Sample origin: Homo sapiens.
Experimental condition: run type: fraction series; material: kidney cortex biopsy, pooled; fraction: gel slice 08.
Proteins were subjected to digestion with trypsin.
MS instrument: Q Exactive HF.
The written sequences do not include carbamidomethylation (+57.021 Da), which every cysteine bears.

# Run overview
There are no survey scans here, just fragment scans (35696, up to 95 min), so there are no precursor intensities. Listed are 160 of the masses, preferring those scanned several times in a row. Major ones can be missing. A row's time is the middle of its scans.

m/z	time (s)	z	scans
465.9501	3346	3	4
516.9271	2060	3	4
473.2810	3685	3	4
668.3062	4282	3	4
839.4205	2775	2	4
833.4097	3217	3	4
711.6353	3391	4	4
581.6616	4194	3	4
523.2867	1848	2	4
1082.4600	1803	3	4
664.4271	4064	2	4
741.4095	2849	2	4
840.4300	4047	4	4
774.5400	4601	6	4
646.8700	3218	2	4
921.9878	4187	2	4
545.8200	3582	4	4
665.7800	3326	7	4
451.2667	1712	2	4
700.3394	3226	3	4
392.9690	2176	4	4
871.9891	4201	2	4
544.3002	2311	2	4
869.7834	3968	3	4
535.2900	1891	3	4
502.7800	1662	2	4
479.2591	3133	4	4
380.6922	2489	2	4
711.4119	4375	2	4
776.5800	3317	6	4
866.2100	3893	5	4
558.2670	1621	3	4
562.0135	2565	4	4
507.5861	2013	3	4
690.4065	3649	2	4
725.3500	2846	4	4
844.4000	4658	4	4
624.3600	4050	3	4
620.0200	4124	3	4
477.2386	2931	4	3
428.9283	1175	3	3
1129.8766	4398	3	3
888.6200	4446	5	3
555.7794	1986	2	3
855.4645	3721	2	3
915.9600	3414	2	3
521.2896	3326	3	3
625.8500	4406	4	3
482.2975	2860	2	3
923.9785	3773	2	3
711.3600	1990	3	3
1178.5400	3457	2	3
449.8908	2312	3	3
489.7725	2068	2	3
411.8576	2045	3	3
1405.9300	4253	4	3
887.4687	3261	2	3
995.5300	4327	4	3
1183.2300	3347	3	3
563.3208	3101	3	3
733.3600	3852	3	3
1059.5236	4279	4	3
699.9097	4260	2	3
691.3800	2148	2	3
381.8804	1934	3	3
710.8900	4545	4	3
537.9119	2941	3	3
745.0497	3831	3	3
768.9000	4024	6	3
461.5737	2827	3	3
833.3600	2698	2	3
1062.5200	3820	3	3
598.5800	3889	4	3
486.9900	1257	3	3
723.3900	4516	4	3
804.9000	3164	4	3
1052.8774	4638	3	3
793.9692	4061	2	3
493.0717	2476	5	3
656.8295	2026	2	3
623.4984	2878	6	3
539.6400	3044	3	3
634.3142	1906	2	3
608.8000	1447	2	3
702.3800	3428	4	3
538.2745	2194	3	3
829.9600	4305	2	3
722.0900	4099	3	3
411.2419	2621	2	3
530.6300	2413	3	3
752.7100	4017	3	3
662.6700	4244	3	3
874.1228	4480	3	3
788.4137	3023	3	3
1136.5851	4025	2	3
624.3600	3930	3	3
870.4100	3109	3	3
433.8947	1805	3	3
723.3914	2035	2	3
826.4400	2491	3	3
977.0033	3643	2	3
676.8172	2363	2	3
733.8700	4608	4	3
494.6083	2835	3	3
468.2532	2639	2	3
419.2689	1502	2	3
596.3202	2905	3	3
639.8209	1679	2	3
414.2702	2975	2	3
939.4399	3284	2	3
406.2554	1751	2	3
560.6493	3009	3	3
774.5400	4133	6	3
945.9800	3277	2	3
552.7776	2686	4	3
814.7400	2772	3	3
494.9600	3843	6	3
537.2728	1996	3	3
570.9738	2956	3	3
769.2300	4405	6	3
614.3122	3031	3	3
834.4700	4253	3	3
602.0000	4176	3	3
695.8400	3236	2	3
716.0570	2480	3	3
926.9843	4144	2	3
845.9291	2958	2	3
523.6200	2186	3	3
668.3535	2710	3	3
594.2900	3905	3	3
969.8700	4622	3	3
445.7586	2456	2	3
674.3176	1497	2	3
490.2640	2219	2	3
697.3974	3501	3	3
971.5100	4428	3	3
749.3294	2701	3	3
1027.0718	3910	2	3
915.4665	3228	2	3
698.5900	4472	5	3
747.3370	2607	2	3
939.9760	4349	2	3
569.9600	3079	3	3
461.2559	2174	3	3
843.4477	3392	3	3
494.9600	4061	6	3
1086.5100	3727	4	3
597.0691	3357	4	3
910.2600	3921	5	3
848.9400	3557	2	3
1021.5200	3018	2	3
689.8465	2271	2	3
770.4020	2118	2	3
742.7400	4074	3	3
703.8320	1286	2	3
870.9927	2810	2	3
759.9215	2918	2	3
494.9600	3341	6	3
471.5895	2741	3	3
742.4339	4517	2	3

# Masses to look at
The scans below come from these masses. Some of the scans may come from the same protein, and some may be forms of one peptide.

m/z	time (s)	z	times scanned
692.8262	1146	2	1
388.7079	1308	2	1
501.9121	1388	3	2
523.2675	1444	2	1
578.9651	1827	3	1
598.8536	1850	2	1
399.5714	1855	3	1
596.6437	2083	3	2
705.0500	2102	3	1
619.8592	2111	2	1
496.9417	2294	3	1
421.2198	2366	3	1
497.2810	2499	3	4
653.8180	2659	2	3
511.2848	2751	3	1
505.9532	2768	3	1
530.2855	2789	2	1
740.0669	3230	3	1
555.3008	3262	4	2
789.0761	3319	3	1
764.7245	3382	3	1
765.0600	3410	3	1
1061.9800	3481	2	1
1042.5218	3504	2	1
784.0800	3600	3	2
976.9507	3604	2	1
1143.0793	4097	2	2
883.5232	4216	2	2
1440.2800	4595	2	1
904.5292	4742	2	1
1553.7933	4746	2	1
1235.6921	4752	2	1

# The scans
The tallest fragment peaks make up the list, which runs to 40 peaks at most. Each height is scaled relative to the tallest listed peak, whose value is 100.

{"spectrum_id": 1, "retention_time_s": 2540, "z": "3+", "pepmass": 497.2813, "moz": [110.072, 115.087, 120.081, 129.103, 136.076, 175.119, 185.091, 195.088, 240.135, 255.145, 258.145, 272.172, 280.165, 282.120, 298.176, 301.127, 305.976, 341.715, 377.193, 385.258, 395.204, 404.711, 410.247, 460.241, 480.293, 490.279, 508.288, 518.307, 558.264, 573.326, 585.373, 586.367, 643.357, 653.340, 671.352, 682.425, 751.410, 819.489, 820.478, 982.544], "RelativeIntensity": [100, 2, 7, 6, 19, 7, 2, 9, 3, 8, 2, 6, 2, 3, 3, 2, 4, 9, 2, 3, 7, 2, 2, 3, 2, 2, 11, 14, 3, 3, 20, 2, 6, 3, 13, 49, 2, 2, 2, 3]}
Peak assignments: imm H = 110.072, imm Y = 136.076, y1 = 175.119, PS internal = 185.091, b2 = 195.088, GSI-18 internal = 240.135, y2-17 = 255.145, GSI internal = 258.145, y2 = 272.172, PSL-18 internal = 280.165, b3 = 282.120, PSL internal = 298.176, y6^2+ = 341.715, b4-18 = 377.193, y3 = 385.258, b4 = 395.204, b7^2+ = 404.711, y7^2+ = 410.247, a5 = 480.293, b5-18 = 490.279, b5 = 508.288, y5 = 585.373, a6 = 643.357, b6-18 = 653.340, b6 = 671.352, y6 = 682.425, y7 = 819.489, y8 = 982.544
Leading candidate: HGSIIYHPSLLPR
Probability correct: 50%
Close rivals: HGSIIYHPSILPR (50%)
These differ only by I and L, which have the same mass.
Source protein: Cytosolic 10-formyltetrahydrofolate dehydrogenase (ALDH1L1, O75891) (or a close relative)

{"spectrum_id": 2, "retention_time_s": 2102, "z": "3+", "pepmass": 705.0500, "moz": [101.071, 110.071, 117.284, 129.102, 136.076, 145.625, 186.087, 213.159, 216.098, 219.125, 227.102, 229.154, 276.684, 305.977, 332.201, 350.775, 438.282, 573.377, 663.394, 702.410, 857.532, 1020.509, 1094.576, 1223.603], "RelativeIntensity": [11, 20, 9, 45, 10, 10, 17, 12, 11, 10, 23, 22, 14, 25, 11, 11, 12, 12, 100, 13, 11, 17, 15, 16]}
Peak assignments: imm Q = 101.071, y1-18 = 129.102, imm Y = 136.076, PE internal = 227.102, b6^2+ = 332.201, b4 = 438.282, y5 = 573.377, b6 = 663.394, y6 = 702.410, y10 = 1094.576, y11 = 1223.603
Leading candidate: APRLPQPEEGATYEGIQKK with an M+1 precursor
Probability correct: 75%
Close rivals: APRIPQPEEGATYEGIQKK with an M+1 precursor (15%)
These differ only by I and L, which have the same mass.
Source protein: Cytosolic 10-formyltetrahydrofolate dehydrogenase (ALDH1L1, O75891) (or a close relative)

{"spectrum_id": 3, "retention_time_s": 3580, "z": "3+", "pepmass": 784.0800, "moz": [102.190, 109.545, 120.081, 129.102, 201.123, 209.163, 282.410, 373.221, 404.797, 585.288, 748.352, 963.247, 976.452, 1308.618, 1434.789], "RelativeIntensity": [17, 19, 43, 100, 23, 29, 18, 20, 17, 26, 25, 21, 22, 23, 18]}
Peak assignments: imm F = 120.081, b3 = 373.221, y4 = 585.288, y5 = 748.352, y7 = 976.452, y10 = 1308.618
Leading candidate: MKIAVIGQSLFGQEVYCHLR with an M+1 precursor
Probability correct: 85%
Close rivals: something else (15%)
Source protein: Cytosolic 10-formyltetrahydrofolate dehydrogenase (ALDH1L1, O75891)

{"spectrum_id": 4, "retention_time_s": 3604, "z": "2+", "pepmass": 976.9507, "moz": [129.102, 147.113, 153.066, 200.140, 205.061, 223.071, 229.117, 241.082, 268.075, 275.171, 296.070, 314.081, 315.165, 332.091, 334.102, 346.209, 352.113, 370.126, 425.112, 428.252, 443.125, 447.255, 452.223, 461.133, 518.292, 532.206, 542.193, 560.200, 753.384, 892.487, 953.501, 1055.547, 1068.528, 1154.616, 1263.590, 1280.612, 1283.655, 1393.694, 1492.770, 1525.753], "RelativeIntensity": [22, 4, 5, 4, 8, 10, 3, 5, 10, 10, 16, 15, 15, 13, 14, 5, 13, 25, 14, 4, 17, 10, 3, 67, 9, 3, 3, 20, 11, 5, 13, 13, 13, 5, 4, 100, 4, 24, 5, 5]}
Peak assignments: EV internal = 229.117, b2-18 = 314.081, b2 = 332.091, b3-18 = 443.125, y3 = 452.223, b3 = 461.133, a4 = 532.206, b4-18 = 542.193, b4 = 560.200, y6 = 753.384, y8 = 953.501, y9 = 1068.528, y11-17 = 1263.590, y11 = 1280.612, y12 = 1393.694, y13 = 1492.770
Leading candidate: (+42.01)-ECEVLPDDTVSTLYNR
Probability correct: 90%
Source protein: Cytosolic 10-formyltetrahydrofolate dehydrogenase (ALDH1L1, O75891)

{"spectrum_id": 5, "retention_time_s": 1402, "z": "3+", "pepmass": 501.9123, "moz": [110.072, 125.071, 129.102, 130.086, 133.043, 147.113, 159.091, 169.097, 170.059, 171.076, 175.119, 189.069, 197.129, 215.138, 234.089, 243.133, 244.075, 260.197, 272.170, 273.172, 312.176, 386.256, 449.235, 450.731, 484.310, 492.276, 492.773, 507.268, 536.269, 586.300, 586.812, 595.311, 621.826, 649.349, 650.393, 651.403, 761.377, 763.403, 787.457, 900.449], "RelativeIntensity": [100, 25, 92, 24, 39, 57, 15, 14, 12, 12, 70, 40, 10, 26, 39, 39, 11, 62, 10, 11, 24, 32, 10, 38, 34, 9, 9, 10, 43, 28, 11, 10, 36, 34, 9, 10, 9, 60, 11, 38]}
Peak assignments: imm H = 110.072, a1 = 133.043, y1 = 175.119, TL-18 internal = 197.129, TL internal = 215.138, a2 = 234.089, b2-18 = 244.075, y2 = 312.176, y3 = 449.235, y7^2+ = 450.731, y8^2+ = 507.268, y4 = 536.269, y10^2+ = 586.300, y11^2+ = 621.826, y5 = 649.349, y6 = 763.403, y7 = 900.449
Leading candidate: CTAGTLHNLSHHR
Probability correct: 99%
Source protein: Catenin beta-1 (CTNNB1, P35222)

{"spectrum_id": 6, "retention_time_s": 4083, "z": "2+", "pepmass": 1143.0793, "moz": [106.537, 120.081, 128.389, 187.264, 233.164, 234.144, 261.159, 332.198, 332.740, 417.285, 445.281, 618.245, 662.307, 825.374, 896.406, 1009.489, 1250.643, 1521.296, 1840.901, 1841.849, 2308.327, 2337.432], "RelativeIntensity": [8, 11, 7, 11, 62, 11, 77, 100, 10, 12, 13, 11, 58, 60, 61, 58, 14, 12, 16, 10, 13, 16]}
Peak assignments: imm F = 120.081, a2 = 233.164, y2 = 234.144, b2 = 261.159, b3 = 332.198, a4 = 417.285, b4 = 445.281, y6 = 662.307, y7 = 825.374, y8 = 896.406, y9 = 1009.489, y11 = 1250.643, y16 = 1840.901
Leading candidate: FLAITTDCLQILAYGNQESK
Probability correct: 70%
Close rivals: FLAITTDCLQLLAYGNQESK (15%)
These differ only by I and L, which have the same mass.
Source protein: Catenin beta-1 (CTNNB1, P35222) (or a close relative)

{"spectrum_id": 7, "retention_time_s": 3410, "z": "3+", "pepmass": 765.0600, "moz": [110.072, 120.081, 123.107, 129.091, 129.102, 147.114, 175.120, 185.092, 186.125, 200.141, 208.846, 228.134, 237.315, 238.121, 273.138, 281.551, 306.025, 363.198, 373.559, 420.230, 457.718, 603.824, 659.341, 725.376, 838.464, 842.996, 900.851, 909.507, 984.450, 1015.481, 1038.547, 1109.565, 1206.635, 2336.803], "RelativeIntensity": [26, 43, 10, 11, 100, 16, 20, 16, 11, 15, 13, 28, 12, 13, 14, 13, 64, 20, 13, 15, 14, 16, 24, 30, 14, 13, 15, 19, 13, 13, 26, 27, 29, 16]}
Peak assignments: imm H = 110.072, y1 = 175.120, y5^2+ = 363.198, y10^2+ = 603.824, y11-17^2+ = 659.341, y5 = 725.376, y6 = 838.464, y7 = 909.507, y8 = 1038.547, y9 = 1109.565, y10 = 1206.635
Leading candidate: ETAKINWDQPAEAIHNWIR with an M+1 precursor
Probability correct: 85%
Close rivals: something else (15%)
Source protein: Cytosolic 10-formyltetrahydrofolate dehydrogenase (ALDH1L1, O75891)

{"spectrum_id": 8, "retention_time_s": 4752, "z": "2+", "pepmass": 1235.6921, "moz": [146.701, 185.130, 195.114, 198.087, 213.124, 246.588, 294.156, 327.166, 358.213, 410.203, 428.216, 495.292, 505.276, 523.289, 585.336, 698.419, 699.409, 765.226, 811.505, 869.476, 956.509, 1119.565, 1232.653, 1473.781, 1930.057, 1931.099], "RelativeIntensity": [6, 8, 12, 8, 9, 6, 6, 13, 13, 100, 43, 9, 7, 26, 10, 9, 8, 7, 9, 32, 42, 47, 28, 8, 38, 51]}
Peak assignments: a2 = 185.130, b2-18 = 195.114, b2 = 213.124, b3 = 327.166, b4-18 = 410.203, b4 = 428.216, b5-18 = 523.289, PLFVQ internal = 585.336, PLFVQL internal = 698.419, y7 = 869.476, y8 = 956.509, y9 = 1119.565, y10 = 1232.653, y12 = 1473.781, y16 = 1930.057
Leading candidate: (+42.01)-GLNTIPLFVQLLYSPIENIQR
Probability correct: 40%
Close rivals: something else (60%)
Source protein: Catenin beta-1 (CTNNB1, P35222), if the peptide is right

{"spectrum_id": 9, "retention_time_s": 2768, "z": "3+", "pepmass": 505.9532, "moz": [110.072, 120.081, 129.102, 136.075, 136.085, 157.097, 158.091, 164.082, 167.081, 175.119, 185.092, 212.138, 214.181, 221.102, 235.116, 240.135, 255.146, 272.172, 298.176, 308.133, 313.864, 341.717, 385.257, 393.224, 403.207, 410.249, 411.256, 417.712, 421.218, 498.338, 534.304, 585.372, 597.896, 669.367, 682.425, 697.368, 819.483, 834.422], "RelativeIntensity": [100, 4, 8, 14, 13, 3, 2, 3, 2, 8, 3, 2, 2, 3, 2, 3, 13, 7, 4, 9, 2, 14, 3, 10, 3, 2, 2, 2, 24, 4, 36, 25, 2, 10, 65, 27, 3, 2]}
Peak assignments: imm H = 110.072, imm Y = 136.075, a1 = 136.085, PS-28 internal = 157.097, y1-17 = 158.091, b1 = 164.082, PS-18 internal = 167.081, y1 = 175.119, PS internal = 185.092, b2 = 221.102, y2-17 = 255.146, y2 = 272.172, PSL internal = 298.176, b3 = 308.133, y6^2+ = 341.717, y3 = 385.257, a4 = 393.224, b4-18 = 403.207, y7^2+ = 410.249, b7^2+ = 417.712, b4 = 421.218, y4 = 498.338, b5 = 534.304, y5 = 585.372, y6 = 682.425, b6 = 697.368, y7 = 819.483, b7 = 834.422
Leading candidate: (+26.02)-HGSIIYHPSLLPR
Probability correct: 75%
Close rivals: (+26.02)-HGSIIYHPSILPR (15%)
These differ only by I and L, which have the same mass.
Source protein: Cytosolic 10-formyltetrahydrofolate dehydrogenase (ALDH1L1, O75891) (or a close relative)

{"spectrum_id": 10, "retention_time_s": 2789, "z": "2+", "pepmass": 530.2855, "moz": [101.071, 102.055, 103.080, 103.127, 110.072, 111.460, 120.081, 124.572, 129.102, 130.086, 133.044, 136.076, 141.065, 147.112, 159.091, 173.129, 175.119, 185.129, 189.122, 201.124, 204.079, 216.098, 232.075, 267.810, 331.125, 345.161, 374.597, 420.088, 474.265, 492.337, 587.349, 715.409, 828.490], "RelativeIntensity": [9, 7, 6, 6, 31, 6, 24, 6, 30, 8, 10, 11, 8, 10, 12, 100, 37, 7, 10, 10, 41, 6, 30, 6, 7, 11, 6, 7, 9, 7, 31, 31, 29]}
Peak assignments: imm Q = 101.071, a1 = 133.044, y1 = 175.119, AL internal = 185.129, a2 = 204.079, b2 = 232.075, b3 = 345.161, y4 = 474.265, y5 = 587.349, y6 = 715.409, y7 = 828.490
Leading candidate: CALQLALDR
Probability correct: 99%
Source protein: Cytosolic phospholipase A2 zeta (PLA2G4F, Q68DD2)

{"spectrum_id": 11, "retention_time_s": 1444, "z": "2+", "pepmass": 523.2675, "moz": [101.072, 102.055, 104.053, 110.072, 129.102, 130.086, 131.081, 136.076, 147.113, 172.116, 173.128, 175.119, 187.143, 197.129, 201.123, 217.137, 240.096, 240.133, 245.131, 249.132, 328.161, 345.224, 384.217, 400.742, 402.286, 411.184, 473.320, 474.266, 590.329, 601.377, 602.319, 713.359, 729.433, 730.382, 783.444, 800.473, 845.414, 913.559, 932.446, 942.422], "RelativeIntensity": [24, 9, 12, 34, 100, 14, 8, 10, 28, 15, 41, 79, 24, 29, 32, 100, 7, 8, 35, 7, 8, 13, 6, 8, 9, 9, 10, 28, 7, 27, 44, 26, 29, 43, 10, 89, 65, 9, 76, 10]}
Peak assignments: imm Q = 101.072, imm E = 102.055, a2 = 173.128, y1 = 175.119, b2 = 201.123, y3 = 345.224, y4 = 474.266, y5 = 602.319, y6-17 = 713.359, y6 = 730.382, y7 = 845.414, y8 = 932.446
Leading candidate: LSDQQEAVR
Probability correct: 99%
Source protein: Cytosolic phospholipase A2 zeta (PLA2G4F, Q68DD2)

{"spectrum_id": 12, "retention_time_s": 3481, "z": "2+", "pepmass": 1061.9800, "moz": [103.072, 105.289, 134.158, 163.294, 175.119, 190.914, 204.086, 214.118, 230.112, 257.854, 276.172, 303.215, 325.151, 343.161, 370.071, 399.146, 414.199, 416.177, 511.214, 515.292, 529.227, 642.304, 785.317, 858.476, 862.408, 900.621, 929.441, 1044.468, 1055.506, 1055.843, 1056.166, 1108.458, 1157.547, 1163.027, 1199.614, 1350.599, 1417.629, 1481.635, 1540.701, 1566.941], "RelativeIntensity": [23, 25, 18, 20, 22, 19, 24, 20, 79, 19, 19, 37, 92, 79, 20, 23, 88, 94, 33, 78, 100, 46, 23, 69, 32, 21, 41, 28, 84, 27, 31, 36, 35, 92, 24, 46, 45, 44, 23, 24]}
Peak assignments: TQ internal = 230.112, y2 = 303.215, b3-18 = 325.151, b3 = 343.161, b4 = 414.199, TQAD internal = 416.177, b5-18 = 511.214, y4 = 515.292, b5 = 529.227, b6 = 642.304, y7 = 862.408, y9 = 1108.458, y11 = 1350.599, y12 = 1481.635
Leading candidate: (+42.01)-ATQADLMELDMAM(+15.99)EPDRK
Probability correct: 95%
Source protein: Catenin beta-1 (CTNNB1, P35222)

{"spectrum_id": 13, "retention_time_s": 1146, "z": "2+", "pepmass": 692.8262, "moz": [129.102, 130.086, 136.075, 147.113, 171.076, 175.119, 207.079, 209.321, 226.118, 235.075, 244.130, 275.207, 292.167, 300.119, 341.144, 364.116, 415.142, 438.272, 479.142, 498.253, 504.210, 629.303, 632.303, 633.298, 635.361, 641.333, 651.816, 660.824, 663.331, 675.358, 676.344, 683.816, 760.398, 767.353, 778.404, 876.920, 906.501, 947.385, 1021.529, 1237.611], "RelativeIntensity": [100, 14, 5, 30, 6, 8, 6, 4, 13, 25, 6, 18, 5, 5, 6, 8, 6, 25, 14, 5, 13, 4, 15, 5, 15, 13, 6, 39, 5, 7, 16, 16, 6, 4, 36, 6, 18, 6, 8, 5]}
Peak assignments: y1-18 = 129.102, y1-17 = 130.086, imm Y = 136.075, y1 = 147.113, b2-64 = 171.076, a2 = 207.079, PQ internal = 226.118, b2 = 235.075, DK internal = 244.130, y2 = 275.207, YK internal = 292.167, b3-64 = 300.119, PQD internal = 341.144, b3 = 364.116, b4-64 = 415.142, y3 = 438.272, b4 = 479.142, PQDY internal = 504.210, PQDYK internal = 632.303, parent-64^2+ = 660.824, parent-18^2+ = 683.816, y6-18 = 760.398, y6 = 778.404, y7 = 906.501, b8 = 947.385, y8 = 1021.529, y10 = 1237.611
Leading candidate: M(+15.99)SEDKPQDYKK
Probability correct: 99%
Source protein: Catenin beta-1 (CTNNB1, P35222)

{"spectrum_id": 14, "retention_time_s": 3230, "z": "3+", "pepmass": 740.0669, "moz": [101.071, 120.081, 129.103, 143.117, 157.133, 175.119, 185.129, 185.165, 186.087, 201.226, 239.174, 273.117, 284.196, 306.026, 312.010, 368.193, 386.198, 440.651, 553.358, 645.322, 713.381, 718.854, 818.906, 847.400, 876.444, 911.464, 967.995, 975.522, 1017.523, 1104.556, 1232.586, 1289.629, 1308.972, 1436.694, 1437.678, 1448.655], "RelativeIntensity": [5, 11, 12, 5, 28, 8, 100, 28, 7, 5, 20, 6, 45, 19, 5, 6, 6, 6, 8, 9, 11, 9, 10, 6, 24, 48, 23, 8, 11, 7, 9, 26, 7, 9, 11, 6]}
Peak assignments: imm Q = 101.071, imm F = 120.081, y1-18 = 129.103, a2 = 157.133, b2 = 185.129, GQ internal = 186.087, GQS internal = 273.117, b3 = 284.196, y4 = 553.358, y10^2+ = 645.322, y5 = 713.381, y11^2+ = 718.854, y13^2+ = 818.906, y6 = 876.444, y15^2+ = 911.464, y16^2+ = 967.995, y7 = 975.522, y17^2+ = 1017.523, y8 = 1104.556, y10 = 1289.629, y11 = 1436.694
Leading candidate: IAVIGQSLFGQEVYCHLRK
Probability correct: 99%
Source protein: Cytosolic 10-formyltetrahydrofolate dehydrogenase (ALDH1L1, O75891)

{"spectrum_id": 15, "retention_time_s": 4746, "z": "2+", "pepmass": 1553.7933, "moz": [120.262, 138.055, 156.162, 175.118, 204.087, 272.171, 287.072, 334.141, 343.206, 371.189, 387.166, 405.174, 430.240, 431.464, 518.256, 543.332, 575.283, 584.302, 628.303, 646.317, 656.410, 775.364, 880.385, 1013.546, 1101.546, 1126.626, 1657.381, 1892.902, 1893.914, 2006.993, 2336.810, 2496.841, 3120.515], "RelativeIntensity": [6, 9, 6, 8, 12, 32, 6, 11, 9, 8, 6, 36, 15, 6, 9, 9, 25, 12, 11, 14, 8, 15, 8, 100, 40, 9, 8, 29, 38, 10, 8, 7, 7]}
Peak assignments: y1 = 175.118, y2 = 272.171, b2 = 334.141, y3 = 343.206, LGAE internal = 371.189, b3-18 = 387.166, b3 = 405.174, y4 = 430.240, b4 = 518.256, y5 = 543.332, b5 = 575.283, b6-18 = 628.303, b6 = 646.317, y6 = 656.410, b7 = 775.364, y9 = 1013.546, b10 = 1101.546, y10 = 1126.626, y16 = 1892.902, y16 iso1 = 1893.914
Leading candidate: (+42.01)-YQALGAELNVLPFCSQFIPMEIISAPR
Probability correct: 90%
Source protein: Cytosolic 10-formyltetrahydrofolate dehydrogenase (ALDH1L1, O75891)

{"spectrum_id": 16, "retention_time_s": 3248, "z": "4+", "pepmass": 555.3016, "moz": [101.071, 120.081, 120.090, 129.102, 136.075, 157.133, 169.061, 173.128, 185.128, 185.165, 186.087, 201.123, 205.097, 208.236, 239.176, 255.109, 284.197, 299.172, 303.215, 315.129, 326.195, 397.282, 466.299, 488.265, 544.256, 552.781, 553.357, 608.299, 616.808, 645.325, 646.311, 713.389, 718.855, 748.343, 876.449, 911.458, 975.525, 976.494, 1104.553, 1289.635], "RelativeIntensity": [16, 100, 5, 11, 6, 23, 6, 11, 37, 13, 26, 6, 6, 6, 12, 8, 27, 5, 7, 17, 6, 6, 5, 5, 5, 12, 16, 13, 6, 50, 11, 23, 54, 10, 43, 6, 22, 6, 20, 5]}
The same neutral mass as scan 14, in a different charge state and at about the same time. The peaks in common include scan 14's y5, y6, y7, y8, y10, y10^2+, y11^2+ and y15^2+.
Peak assignments: imm Q = 101.071, imm F = 120.081, y1-18 = 129.102, imm Y = 136.075, a2 = 157.133, SL-28 internal = 173.128, b2 = 185.128, GQ internal = 186.087, SL internal = 201.123, FG internal = 205.097, b3 = 284.197, IGQ internal = 299.172, y2 = 303.215, GQE internal = 315.129, b4 = 397.282, y7^2+ = 488.265, y8^2+ = 552.781, y4 = 553.357, y9-17^2+ = 608.299, y9^2+ = 616.808, y10^2+ = 645.325, y5 = 713.389, y11^2+ = 718.855, y6 = 876.449, y15^2+ = 911.458, y7 = 975.525, y8 = 1104.553, y10 = 1289.635
Leading candidate: IAVIGQSLFGQEVYCHLRK
Probability correct: 99%
Source protein: Cytosolic 10-formyltetrahydrofolate dehydrogenase (ALDH1L1, O75891)

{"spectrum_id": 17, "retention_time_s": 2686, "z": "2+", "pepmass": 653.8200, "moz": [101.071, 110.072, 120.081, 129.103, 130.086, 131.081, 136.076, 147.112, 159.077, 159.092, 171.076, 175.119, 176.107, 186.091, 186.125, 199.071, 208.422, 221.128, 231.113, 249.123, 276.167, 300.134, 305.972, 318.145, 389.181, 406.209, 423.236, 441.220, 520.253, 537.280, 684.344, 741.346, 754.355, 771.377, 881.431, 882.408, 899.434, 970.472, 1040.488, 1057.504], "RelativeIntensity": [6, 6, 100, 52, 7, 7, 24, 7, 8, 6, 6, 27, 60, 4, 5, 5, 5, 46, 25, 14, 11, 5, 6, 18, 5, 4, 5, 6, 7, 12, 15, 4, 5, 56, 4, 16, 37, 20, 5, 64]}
Peak assignments: imm Q = 101.071, imm F = 120.081, SA-28 internal = 131.081, SA internal = 159.077, y1 = 175.119, a2 = 221.128, b2-18 = 231.113, b2 = 249.123, y2 = 276.167, b3-18 = 318.145, b4-18 = 389.181, y3-17 = 406.209, y3 = 423.236, y7-18^2+ = 441.220, y4-17 = 520.253, y4 = 537.280, y5 = 684.344, y6-17 = 754.355, y6 = 771.377, y7-18 = 881.431, y7-17 = 882.408, y7 = 899.434, y8 = 970.472, y9-17 = 1040.488, y9 = 1057.504
Leading candidate: FTSAQSFNFTR with an M+1 precursor
Probability correct: 99%
Source protein: Cytosolic phospholipase A2 zeta (PLA2G4F, Q68DD2)

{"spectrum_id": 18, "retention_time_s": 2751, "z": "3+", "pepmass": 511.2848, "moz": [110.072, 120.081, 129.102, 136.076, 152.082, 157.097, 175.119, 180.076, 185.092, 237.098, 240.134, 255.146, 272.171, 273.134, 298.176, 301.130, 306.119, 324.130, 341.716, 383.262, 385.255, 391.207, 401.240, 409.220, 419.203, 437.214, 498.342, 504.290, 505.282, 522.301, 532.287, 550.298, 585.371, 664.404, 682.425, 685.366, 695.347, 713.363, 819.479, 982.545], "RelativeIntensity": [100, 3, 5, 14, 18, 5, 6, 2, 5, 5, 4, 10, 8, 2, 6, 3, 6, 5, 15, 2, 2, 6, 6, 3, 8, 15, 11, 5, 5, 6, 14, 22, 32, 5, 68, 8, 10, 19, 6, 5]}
Peak assignments: imm H = 110.072, imm Y = 136.076, a1 = 152.082, PS-28 internal = 157.097, y1 = 175.119, b1 = 180.076, PS internal = 185.092, b2 = 237.098, y2-17 = 255.146, y2 = 272.171, YH-28 internal = 273.134, PSL internal = 298.176, YH internal = 301.130, b3-18 = 306.119, b3 = 324.130, y6^2+ = 341.716, y3 = 385.255, y7-18^2+ = 401.240, a4 = 409.220, b4-18 = 419.203, b4 = 437.214, y4 = 498.342, parent-18^3+ = 505.282, a5 = 522.301, b5-18 = 532.287, b5 = 550.298, y5 = 585.371, y6 = 682.425, a6 = 685.366, b6-18 = 695.347, b6 = 713.363, y7 = 819.479, y8 = 982.545
Leading candidate: (+42.01)-HGSIIYHPSLLPR
Probability correct: 75%
Close rivals: (+42.01)-HGSIIYHPSILPR (15%)
These differ only by I and L, which have the same mass.
Source protein: Cytosolic 10-formyltetrahydrofolate dehydrogenase (ALDH1L1, O75891) (or a close relative)

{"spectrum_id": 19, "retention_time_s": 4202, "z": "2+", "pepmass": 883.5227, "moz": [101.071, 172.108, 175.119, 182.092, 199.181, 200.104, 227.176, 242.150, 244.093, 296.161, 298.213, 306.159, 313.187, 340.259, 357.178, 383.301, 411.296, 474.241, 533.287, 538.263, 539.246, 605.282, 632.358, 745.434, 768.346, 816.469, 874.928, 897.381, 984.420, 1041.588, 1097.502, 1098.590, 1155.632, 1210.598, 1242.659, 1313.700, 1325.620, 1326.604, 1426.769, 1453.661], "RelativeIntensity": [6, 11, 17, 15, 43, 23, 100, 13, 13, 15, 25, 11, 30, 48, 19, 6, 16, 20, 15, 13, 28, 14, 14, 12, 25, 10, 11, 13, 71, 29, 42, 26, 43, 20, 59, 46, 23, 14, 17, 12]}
Peak assignments: imm Q = 101.071, QA-28 internal = 172.108, y1 = 175.119, a2 = 199.181, QA internal = 200.104, b2 = 227.176, ILA internal = 298.213, y2 = 306.159, QAL internal = 313.187, b3 = 340.259, IILA internal = 411.296, y4 = 533.287, y5 = 632.358, y6 = 745.434, y7 = 816.469, y9 = 1041.588, y11 = 1155.632, y12 = 1242.659, y13 = 1313.700, y14 = 1426.769
Leading candidate: LIILASGGPQALVNIMR
Probability correct: 99%
Source protein: Catenin beta-1 (CTNNB1, P35222)

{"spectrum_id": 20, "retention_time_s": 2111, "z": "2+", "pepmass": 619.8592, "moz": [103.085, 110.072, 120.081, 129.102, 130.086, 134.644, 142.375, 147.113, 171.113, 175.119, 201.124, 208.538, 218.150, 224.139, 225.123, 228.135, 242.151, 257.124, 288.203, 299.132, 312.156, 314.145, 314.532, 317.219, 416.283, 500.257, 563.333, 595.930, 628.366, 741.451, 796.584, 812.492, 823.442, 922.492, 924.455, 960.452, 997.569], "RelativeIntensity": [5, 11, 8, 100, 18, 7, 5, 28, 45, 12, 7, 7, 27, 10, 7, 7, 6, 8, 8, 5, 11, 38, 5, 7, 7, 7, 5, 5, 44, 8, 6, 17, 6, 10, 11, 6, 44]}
Peak assignments: y1-18 = 129.102, y1-17 = 130.086, y1 = 147.113, VA internal = 171.113, y2-17 = 201.124, y2 = 218.150, b2-18 = 224.139, b2-17 = 225.123, b2 = 242.151, GQA internal = 257.124, PDV internal = 312.156, y3 = 317.219, y4 = 416.283, y11^2+ = 563.333, y6 = 628.366, y7 = 741.451, y8 = 812.492, b8 = 823.442, b9 = 922.492, y10 = 997.569
Leading candidate: (+42.01)-AKGQALPDVVAK
Probability correct: 85%
Close rivals: something else (15%)
Source protein: Cytosolic 10-formyltetrahydrofolate dehydrogenase (ALDH1L1, O75891)

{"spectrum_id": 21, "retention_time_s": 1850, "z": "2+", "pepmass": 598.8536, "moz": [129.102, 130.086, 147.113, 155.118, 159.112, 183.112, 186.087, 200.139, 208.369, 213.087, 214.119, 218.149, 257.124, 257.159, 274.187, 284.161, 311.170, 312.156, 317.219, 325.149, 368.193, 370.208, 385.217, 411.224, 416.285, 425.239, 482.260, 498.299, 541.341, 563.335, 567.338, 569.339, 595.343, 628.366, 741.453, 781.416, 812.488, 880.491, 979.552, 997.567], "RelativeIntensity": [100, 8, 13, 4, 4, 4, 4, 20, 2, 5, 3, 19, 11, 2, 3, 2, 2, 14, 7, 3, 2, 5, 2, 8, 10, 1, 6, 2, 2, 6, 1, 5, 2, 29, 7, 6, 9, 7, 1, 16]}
Relative to scan 20, this peptide measures about 42.01 Da lighter. Shared peaks include scan 20's y2, y3, y4, y6, y7, y8, y10 and y11^2+. Shifted by that mass: that scan's b2 to 200.139, b8 to 781.416, b9 to 880.491.
Peak assignments: y1-18 = 129.102, y1-17 = 130.086, y1 = 147.113, b2-17 = 183.112, GQ internal = 186.087, b2 = 200.139, PD internal = 213.087, y2 = 218.149, GQA internal = 257.124, b3 = 257.159, PDV internal = 312.156, y3 = 317.219, b4-17 = 368.193, GQAL internal = 370.208, b4 = 385.217, PDVV internal = 411.224, y4 = 416.285, LPDV internal = 425.239, PDVVA internal = 482.260, y11^2+ = 563.335, b6 = 569.339, y6 = 628.366, y7 = 741.453, b8 = 781.416, y8 = 812.488, b9 = 880.491, b10 = 979.552, y10 = 997.567
Leading candidate: AKGQALPDVVAK
Probability correct: 99%
Source protein: Cytosolic 10-formyltetrahydrofolate dehydrogenase (ALDH1L1, O75891)

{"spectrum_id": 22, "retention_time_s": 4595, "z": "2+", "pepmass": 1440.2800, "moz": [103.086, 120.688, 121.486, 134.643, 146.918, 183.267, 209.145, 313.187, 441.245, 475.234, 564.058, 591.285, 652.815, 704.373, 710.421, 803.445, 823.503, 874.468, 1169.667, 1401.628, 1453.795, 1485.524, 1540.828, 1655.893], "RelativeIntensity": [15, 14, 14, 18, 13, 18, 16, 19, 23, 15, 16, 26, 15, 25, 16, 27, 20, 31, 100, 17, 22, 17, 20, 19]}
Peak assignments: b3 = 313.187, b4 = 441.245, y7 = 591.285, y8 = 704.373, b7 = 710.421, y9 = 803.445, b8 = 823.503, y10 = 874.468, y13 = 1169.667, y16 = 1453.795, y17 = 1540.828, y18 = 1655.893
Leading candidate: ALQQVLGLSEALDSGQVPVVAVLGSGGGTR with an M+1 precursor
Probability correct: 90%
Source protein: Cytosolic phospholipase A2 zeta (PLA2G4F, Q68DD2)

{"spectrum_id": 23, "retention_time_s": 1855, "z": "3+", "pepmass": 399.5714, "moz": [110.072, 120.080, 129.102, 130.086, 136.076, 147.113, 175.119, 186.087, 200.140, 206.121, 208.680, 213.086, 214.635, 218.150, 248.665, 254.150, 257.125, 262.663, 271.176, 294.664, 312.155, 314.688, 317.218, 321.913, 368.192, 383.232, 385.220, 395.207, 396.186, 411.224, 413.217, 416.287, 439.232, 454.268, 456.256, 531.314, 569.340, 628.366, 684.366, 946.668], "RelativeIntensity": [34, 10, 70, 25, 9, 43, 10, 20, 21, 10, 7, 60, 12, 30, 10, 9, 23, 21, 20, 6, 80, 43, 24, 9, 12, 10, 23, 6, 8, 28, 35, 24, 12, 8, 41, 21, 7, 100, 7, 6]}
The same neutral mass as scan 21, in a different charge state and at about the same time. Shared peaks include scan 21's b2, b4, b6, y1, y2, y3, y4 and y6.
Peak assignments: b3-18^2+ = 120.080, y1-18 = 129.102, y1-17 = 130.086, y1 = 147.113, GQ internal = 186.087, b2 = 200.140, PD internal = 213.086, y2 = 218.150, GQA internal = 257.125, PDV internal = 312.155, y6^2+ = 314.688, y3 = 317.218, b4-17 = 368.192, b4 = 385.220, PDVV internal = 411.224, y4 = 416.287, b5-17 = 439.232, b5 = 456.256, y5 = 531.314, b6 = 569.340, y6 = 628.366
Leading candidate: AKGQALPDVVAK
Probability correct: 99%
Source protein: Cytosolic 10-formyltetrahydrofolate dehydrogenase (ALDH1L1, O75891)

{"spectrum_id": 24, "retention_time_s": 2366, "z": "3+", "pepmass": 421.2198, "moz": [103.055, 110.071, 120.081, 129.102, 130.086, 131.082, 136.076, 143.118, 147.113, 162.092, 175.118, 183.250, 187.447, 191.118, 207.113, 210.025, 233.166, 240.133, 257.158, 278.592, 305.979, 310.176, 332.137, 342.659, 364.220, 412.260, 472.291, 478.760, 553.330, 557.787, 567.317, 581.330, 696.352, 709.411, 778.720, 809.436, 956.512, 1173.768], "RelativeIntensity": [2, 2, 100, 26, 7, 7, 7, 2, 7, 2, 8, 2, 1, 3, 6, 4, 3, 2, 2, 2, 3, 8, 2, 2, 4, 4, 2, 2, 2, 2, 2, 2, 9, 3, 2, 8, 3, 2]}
Peak assignments: imm F = 120.081, y1-18 = 129.102, y1-17 = 130.086, imm Y = 136.076, y1 = 147.113, a2 = 207.113, y2 = 310.176, y7^2+ = 478.760, y9^2+ = 557.787, y4 = 567.317, y5 = 696.352, y6 = 809.436, y7 = 956.512
Leading candidate: FSAFLEKEYK
Probability correct: 99%
Source protein: Glycogen phosphorylase, brain form (PYGB, P11216)

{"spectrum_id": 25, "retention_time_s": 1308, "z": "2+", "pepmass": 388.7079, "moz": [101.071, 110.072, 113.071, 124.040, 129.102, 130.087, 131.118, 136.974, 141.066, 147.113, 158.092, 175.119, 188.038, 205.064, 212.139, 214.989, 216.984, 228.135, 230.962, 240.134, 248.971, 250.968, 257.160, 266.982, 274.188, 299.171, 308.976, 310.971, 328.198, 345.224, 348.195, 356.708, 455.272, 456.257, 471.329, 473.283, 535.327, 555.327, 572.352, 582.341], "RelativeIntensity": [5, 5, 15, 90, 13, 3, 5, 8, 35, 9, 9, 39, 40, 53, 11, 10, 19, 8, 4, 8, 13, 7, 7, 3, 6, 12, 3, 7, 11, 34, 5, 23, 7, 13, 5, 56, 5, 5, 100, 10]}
Peak assignments: imm Q = 101.071, b2-64 = 141.066, y1-17 = 158.092, y1 = 175.119, b2 = 205.064, VQ internal = 228.135, b3-64 = 240.134, y2-17 = 257.160, y2 = 274.188, VQA internal = 299.171, y3-17 = 328.198, y3 = 345.224, parent-64^2+ = 356.708, y4-18 = 455.272, y4-17 = 456.257, y4 = 473.283, y5-17 = 555.327, y5 = 572.352
Leading candidate: GM(+15.99)VQAVR
Probability correct: 99%
Source protein: Cytosolic 10-formyltetrahydrofolate dehydrogenase (ALDH1L1, O75891)

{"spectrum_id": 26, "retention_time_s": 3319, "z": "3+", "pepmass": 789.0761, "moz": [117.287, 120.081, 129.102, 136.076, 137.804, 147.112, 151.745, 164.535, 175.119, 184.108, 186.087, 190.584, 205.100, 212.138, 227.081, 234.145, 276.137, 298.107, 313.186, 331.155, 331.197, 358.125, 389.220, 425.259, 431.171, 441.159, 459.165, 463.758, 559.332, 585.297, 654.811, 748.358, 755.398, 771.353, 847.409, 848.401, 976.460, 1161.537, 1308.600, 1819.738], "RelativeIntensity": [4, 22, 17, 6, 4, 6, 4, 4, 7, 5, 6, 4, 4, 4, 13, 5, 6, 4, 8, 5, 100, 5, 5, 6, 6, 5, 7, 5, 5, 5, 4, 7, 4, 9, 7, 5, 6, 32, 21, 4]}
Peak assignments: imm F = 120.081, imm Y = 136.076, y1 = 175.119, b2-64 = 212.138, b2 = 276.137, b3 = 389.220, y3 = 425.259, b9-18^2+ = 463.758, b5 = 559.332, y4 = 585.297, y10^2+ = 654.811, y5 = 748.358, y6 = 847.409, y7 = 976.460, y9 = 1161.537, y10 = 1308.600
Leading candidate: M(+15.99)KIAVIGQSLFGQEVYCHLR
Probability correct: 99%
Source protein: Cytosolic 10-formyltetrahydrofolate dehydrogenase (ALDH1L1, O75891)

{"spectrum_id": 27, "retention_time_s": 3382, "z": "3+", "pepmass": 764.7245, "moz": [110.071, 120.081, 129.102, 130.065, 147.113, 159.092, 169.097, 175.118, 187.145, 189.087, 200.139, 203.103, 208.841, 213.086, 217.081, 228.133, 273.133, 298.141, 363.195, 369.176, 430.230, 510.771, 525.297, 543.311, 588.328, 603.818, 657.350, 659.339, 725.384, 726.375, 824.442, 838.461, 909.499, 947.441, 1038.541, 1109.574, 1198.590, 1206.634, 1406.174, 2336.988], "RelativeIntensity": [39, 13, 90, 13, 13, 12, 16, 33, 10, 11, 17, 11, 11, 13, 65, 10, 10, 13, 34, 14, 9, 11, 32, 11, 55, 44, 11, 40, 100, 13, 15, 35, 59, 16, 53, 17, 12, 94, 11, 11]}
Peak assignments: imm H = 110.071, imm W = 159.092, PA internal = 169.097, y1 = 175.118, AK internal = 200.139, a2 = 203.103, b2-18 = 213.086, IN internal = 228.133, y5^2+ = 363.195, PAEA internal = 369.176, b4 = 430.230, y8-18^2+ = 510.771, b5-18 = 525.297, b5 = 543.311, y4 = 588.328, y10^2+ = 603.818, b6 = 657.350, y11-17^2+ = 659.339, y5 = 725.384, y6 = 838.461, y7 = 909.499, y8 = 1038.541, y9 = 1109.574, y10 = 1206.634
Leading candidate: ETAKINWDQPAEAIHNWIR
Probability correct: 99%
Source protein: Cytosolic 10-formyltetrahydrofolate dehydrogenase (ALDH1L1, O75891)

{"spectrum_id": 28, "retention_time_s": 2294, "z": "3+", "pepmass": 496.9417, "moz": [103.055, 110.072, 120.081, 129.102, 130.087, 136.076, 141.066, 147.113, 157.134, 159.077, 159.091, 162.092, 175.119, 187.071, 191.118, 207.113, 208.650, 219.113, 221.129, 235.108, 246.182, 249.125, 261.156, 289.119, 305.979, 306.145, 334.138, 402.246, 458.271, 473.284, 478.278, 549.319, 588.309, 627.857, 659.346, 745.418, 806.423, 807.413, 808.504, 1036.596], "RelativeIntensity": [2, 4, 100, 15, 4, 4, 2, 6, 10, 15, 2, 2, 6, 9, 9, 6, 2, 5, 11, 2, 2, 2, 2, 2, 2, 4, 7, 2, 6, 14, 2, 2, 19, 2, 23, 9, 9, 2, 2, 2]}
Peak assignments: imm F = 120.081, y1-18 = 129.102, y1-17 = 130.087, imm Y = 136.076, SA-18 internal = 141.066, y1 = 147.113, SA internal = 159.077, AF-28 internal = 191.118, a2 = 207.113, AF internal = 219.113, b2 = 235.108, y2 = 246.182, b3 = 306.145, y10^2+ = 627.857, y8 = 1036.596
Leading candidate: FSAFLEKEYKVK
Probability correct: 90%
Source protein: Glycogen phosphorylase, brain form (PYGB, P11216)

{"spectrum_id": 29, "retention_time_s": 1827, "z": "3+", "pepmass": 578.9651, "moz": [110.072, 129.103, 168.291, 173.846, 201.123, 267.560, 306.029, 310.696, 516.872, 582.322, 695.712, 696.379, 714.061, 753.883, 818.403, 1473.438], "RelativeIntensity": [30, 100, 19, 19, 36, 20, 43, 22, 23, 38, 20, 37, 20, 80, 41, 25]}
Peak assignments: a2 = 201.123, y10^2+ = 582.322, y12^2+ = 696.379, y13^2+ = 753.883, y14^2+ = 818.403
Leading candidate: VEDVEALDRKGYNAR
Probability correct: 90%
Source protein: Glycogen phosphorylase, brain form (PYGB, P11216)

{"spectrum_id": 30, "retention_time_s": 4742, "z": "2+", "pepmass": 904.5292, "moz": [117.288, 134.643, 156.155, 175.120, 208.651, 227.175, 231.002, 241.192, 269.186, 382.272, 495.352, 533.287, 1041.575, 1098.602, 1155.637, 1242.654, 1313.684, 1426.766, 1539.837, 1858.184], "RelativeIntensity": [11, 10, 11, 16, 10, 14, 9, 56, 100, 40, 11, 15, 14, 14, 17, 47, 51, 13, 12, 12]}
Relative to scan 19, this peptide measures about 42.01 Da heavier. Shared peaks include that scan's y1, y4, y9, y11, y12, y13 and y14. Shifted by that mass: scan 19's b2 to 269.186, b3 to 382.272.
Peak assignments: y1 = 175.120, II internal = 227.175, a2 = 241.192, b2 = 269.186, b3 = 382.272, b4 = 495.352, y4 = 533.287, y9 = 1041.575, y10 = 1098.602, y11 = 1155.637, y12 = 1242.654, y13 = 1313.684, y14 = 1426.766
Leading candidate: (+42.01)-LIILASGGPQALVNIMR
Probability correct: 75%
Close rivals: something else (25%)
Source protein: Catenin beta-1 (CTNNB1, P35222), if the peptide is right

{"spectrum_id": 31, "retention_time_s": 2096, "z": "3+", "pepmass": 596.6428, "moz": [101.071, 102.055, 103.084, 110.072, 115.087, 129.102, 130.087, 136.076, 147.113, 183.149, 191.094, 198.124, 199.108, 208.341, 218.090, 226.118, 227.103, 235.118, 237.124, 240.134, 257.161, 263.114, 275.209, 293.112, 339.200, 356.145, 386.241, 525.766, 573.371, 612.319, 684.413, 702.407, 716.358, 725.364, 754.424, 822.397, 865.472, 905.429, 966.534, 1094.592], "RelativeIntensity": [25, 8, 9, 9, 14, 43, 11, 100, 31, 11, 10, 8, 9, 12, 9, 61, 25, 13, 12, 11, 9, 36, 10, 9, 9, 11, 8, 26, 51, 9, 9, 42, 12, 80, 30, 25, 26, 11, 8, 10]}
Peak assignments: imm Q = 101.071, imm E = 102.055, y1-18 = 129.102, y1-17 = 130.087, imm Y = 136.076, y1 = 147.113, a2 = 183.149, PQ-28 internal = 198.124, PE-28 internal = 199.108, PQ internal = 226.118, PE internal = 227.103, QK internal = 257.161, y2 = 275.209, YE internal = 293.112, b3 = 339.200, PEE internal = 356.145, y3-17 = 386.241, y5 = 573.371, y11^2+ = 612.319, y6-18 = 684.413, y6 = 702.407, y13-18^2+ = 716.358, y13^2+ = 725.364, b8 = 822.397, y7 = 865.472, b9-18 = 905.429, y8 = 966.534, y10 = 1094.592
Leading candidate: LPQPEEGATYEGIQKK
Probability correct: 50%
Close rivals: IPQPEEGATYEGIQKK (50%)
These differ only by I and L, which have the same mass.
Source protein: Cytosolic 10-formyltetrahydrofolate dehydrogenase (ALDH1L1, O75891) (or a close relative)

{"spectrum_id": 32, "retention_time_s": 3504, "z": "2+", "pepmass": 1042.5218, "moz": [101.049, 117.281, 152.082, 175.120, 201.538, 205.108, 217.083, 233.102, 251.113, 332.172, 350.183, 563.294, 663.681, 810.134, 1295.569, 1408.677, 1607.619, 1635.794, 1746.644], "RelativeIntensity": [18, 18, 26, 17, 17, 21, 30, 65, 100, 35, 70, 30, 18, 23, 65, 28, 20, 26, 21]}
Peak assignments: a1 = 152.082, y1 = 175.120, b2-18 = 233.102, b2 = 251.113, b3-18 = 332.172, b3 = 350.183, b5 = 563.294, y11 = 1295.569, y12 = 1408.677, y14 = 1635.794
Leading candidate: (+42.01)-HAVVNLINYQDDAELATR
Probability correct: 40%
Close rivals: something else (60%)
Source protein: Catenin beta-1 (CTNNB1, P35222), if the peptide is right

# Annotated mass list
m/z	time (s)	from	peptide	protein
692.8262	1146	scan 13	M(+15.99)SEDKPQDYKK	CTNNB1
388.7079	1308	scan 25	GM(+15.99)VQAVR	ALDH1L1
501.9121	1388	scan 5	CTAGTLHNLSHHR	CTNNB1
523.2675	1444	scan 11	LSDQQEAVR	PLA2G4F
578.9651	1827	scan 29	VEDVEALDRKGYNAR	PYGB
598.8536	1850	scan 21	AKGQALPDVVAK	ALDH1L1
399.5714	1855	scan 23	AKGQALPDVVAK	ALDH1L1
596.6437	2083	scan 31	LPQPEEGATYEGIQKK (I or L uncertain)	ALDH1L1 (or a close relative)
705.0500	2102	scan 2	APRLPQPEEGATYEGIQKK with an M+1 precursor (I or L uncertain)	ALDH1L1 (or a close relative)
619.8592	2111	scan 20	(+42.01)-AKGQALPDVVAK	ALDH1L1
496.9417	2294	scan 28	FSAFLEKEYKVK	PYGB
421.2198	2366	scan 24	FSAFLEKEYK	PYGB
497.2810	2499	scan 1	HGSIIYHPSLLPR (I or L uncertain)	ALDH1L1 (or a close relative)
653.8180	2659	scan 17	FTSAQSFNFTR with an M+1 precursor	PLA2G4F
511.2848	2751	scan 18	(+42.01)-HGSIIYHPSLLPR (I or L uncertain)	ALDH1L1 (or a close relative)
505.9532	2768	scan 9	(+26.02)-HGSIIYHPSLLPR (I or L uncertain)	ALDH1L1 (or a close relative)
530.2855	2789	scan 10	CALQLALDR	PLA2G4F
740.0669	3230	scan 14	IAVIGQSLFGQEVYCHLRK	ALDH1L1
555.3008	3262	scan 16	IAVIGQSLFGQEVYCHLRK	ALDH1L1
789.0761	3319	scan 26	M(+15.99)KIAVIGQSLFGQEVYCHLR	ALDH1L1
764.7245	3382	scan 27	ETAKINWDQPAEAIHNWIR	ALDH1L1
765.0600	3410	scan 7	ETAKINWDQPAEAIHNWIR with an M+1 precursor	ALDH1L1
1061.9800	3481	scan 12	(+42.01)-ATQADLMELDMAM(+15.99)EPDRK	CTNNB1
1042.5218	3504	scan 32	(+42.01)-HAVVNLINYQDDAELATR (only a guess)	CTNNB1, if the peptide is right
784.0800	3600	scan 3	MKIAVIGQSLFGQEVYCHLR with an M+1 precursor	ALDH1L1
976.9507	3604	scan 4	(+42.01)-ECEVLPDDTVSTLYNR	ALDH1L1
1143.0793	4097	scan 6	FLAITTDCLQILAYGNQESK (I or L uncertain)	CTNNB1 (or a close relative)
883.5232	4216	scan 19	LIILASGGPQALVNIMR	CTNNB1
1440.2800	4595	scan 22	ALQQVLGLSEALDSGQVPVVAVLGSGGGTR with an M+1 precursor	PLA2G4F
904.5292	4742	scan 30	(+42.01)-LIILASGGPQALVNIMR (uncertain)	CTNNB1, if the peptide is right
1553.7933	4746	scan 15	(+42.01)-YQALGAELNVLPFCSQFIPMEIISAPR	ALDH1L1
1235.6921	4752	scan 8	(+42.01)-GLNTIPLFVQLLYSPIENIQR (only a guess)	CTNNB1, if the peptide is right

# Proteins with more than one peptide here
- Scans 1, 2, 3, 4, 7, 9, 14, 15, 16, 18, 20, 21, 23, 25, 26, 27 and 31: 10 peptides of Cytosolic 10-formyltetrahydrofolate dehydrogenase (ALDH1L1, O75891). These scans cover residues 1-21, 61-112, 151-166, 175-181 and 188-225 of its 902 residues. 3 of the peptides could also come from a close relative.
- Scans 5, 6, 12, 13 and 19: 5 peptides of Catenin beta-1 (CTNNB1, P35222). These scans cover residues 2-19, 213-225, 293-329 and 662-672 of its 781 residues. 1 of the peptides could also come from a close relative. Scans 8, 30 and 32 may belong here too.
- Scans 10, 11, 17 and 22: 4 peptides of Cytosolic phospholipase A2 zeta (PLA2G4F, Q68DD2). These scans cover residues 338-367, 479-487, 630-640 and 832-840 of its 849 residues.
- Scans 24, 28 and 29: 3 peptides of Glycogen phosphorylase, brain form (PYGB, P11216). These scans cover residues 546-557 and 716-730 of its 843 residues.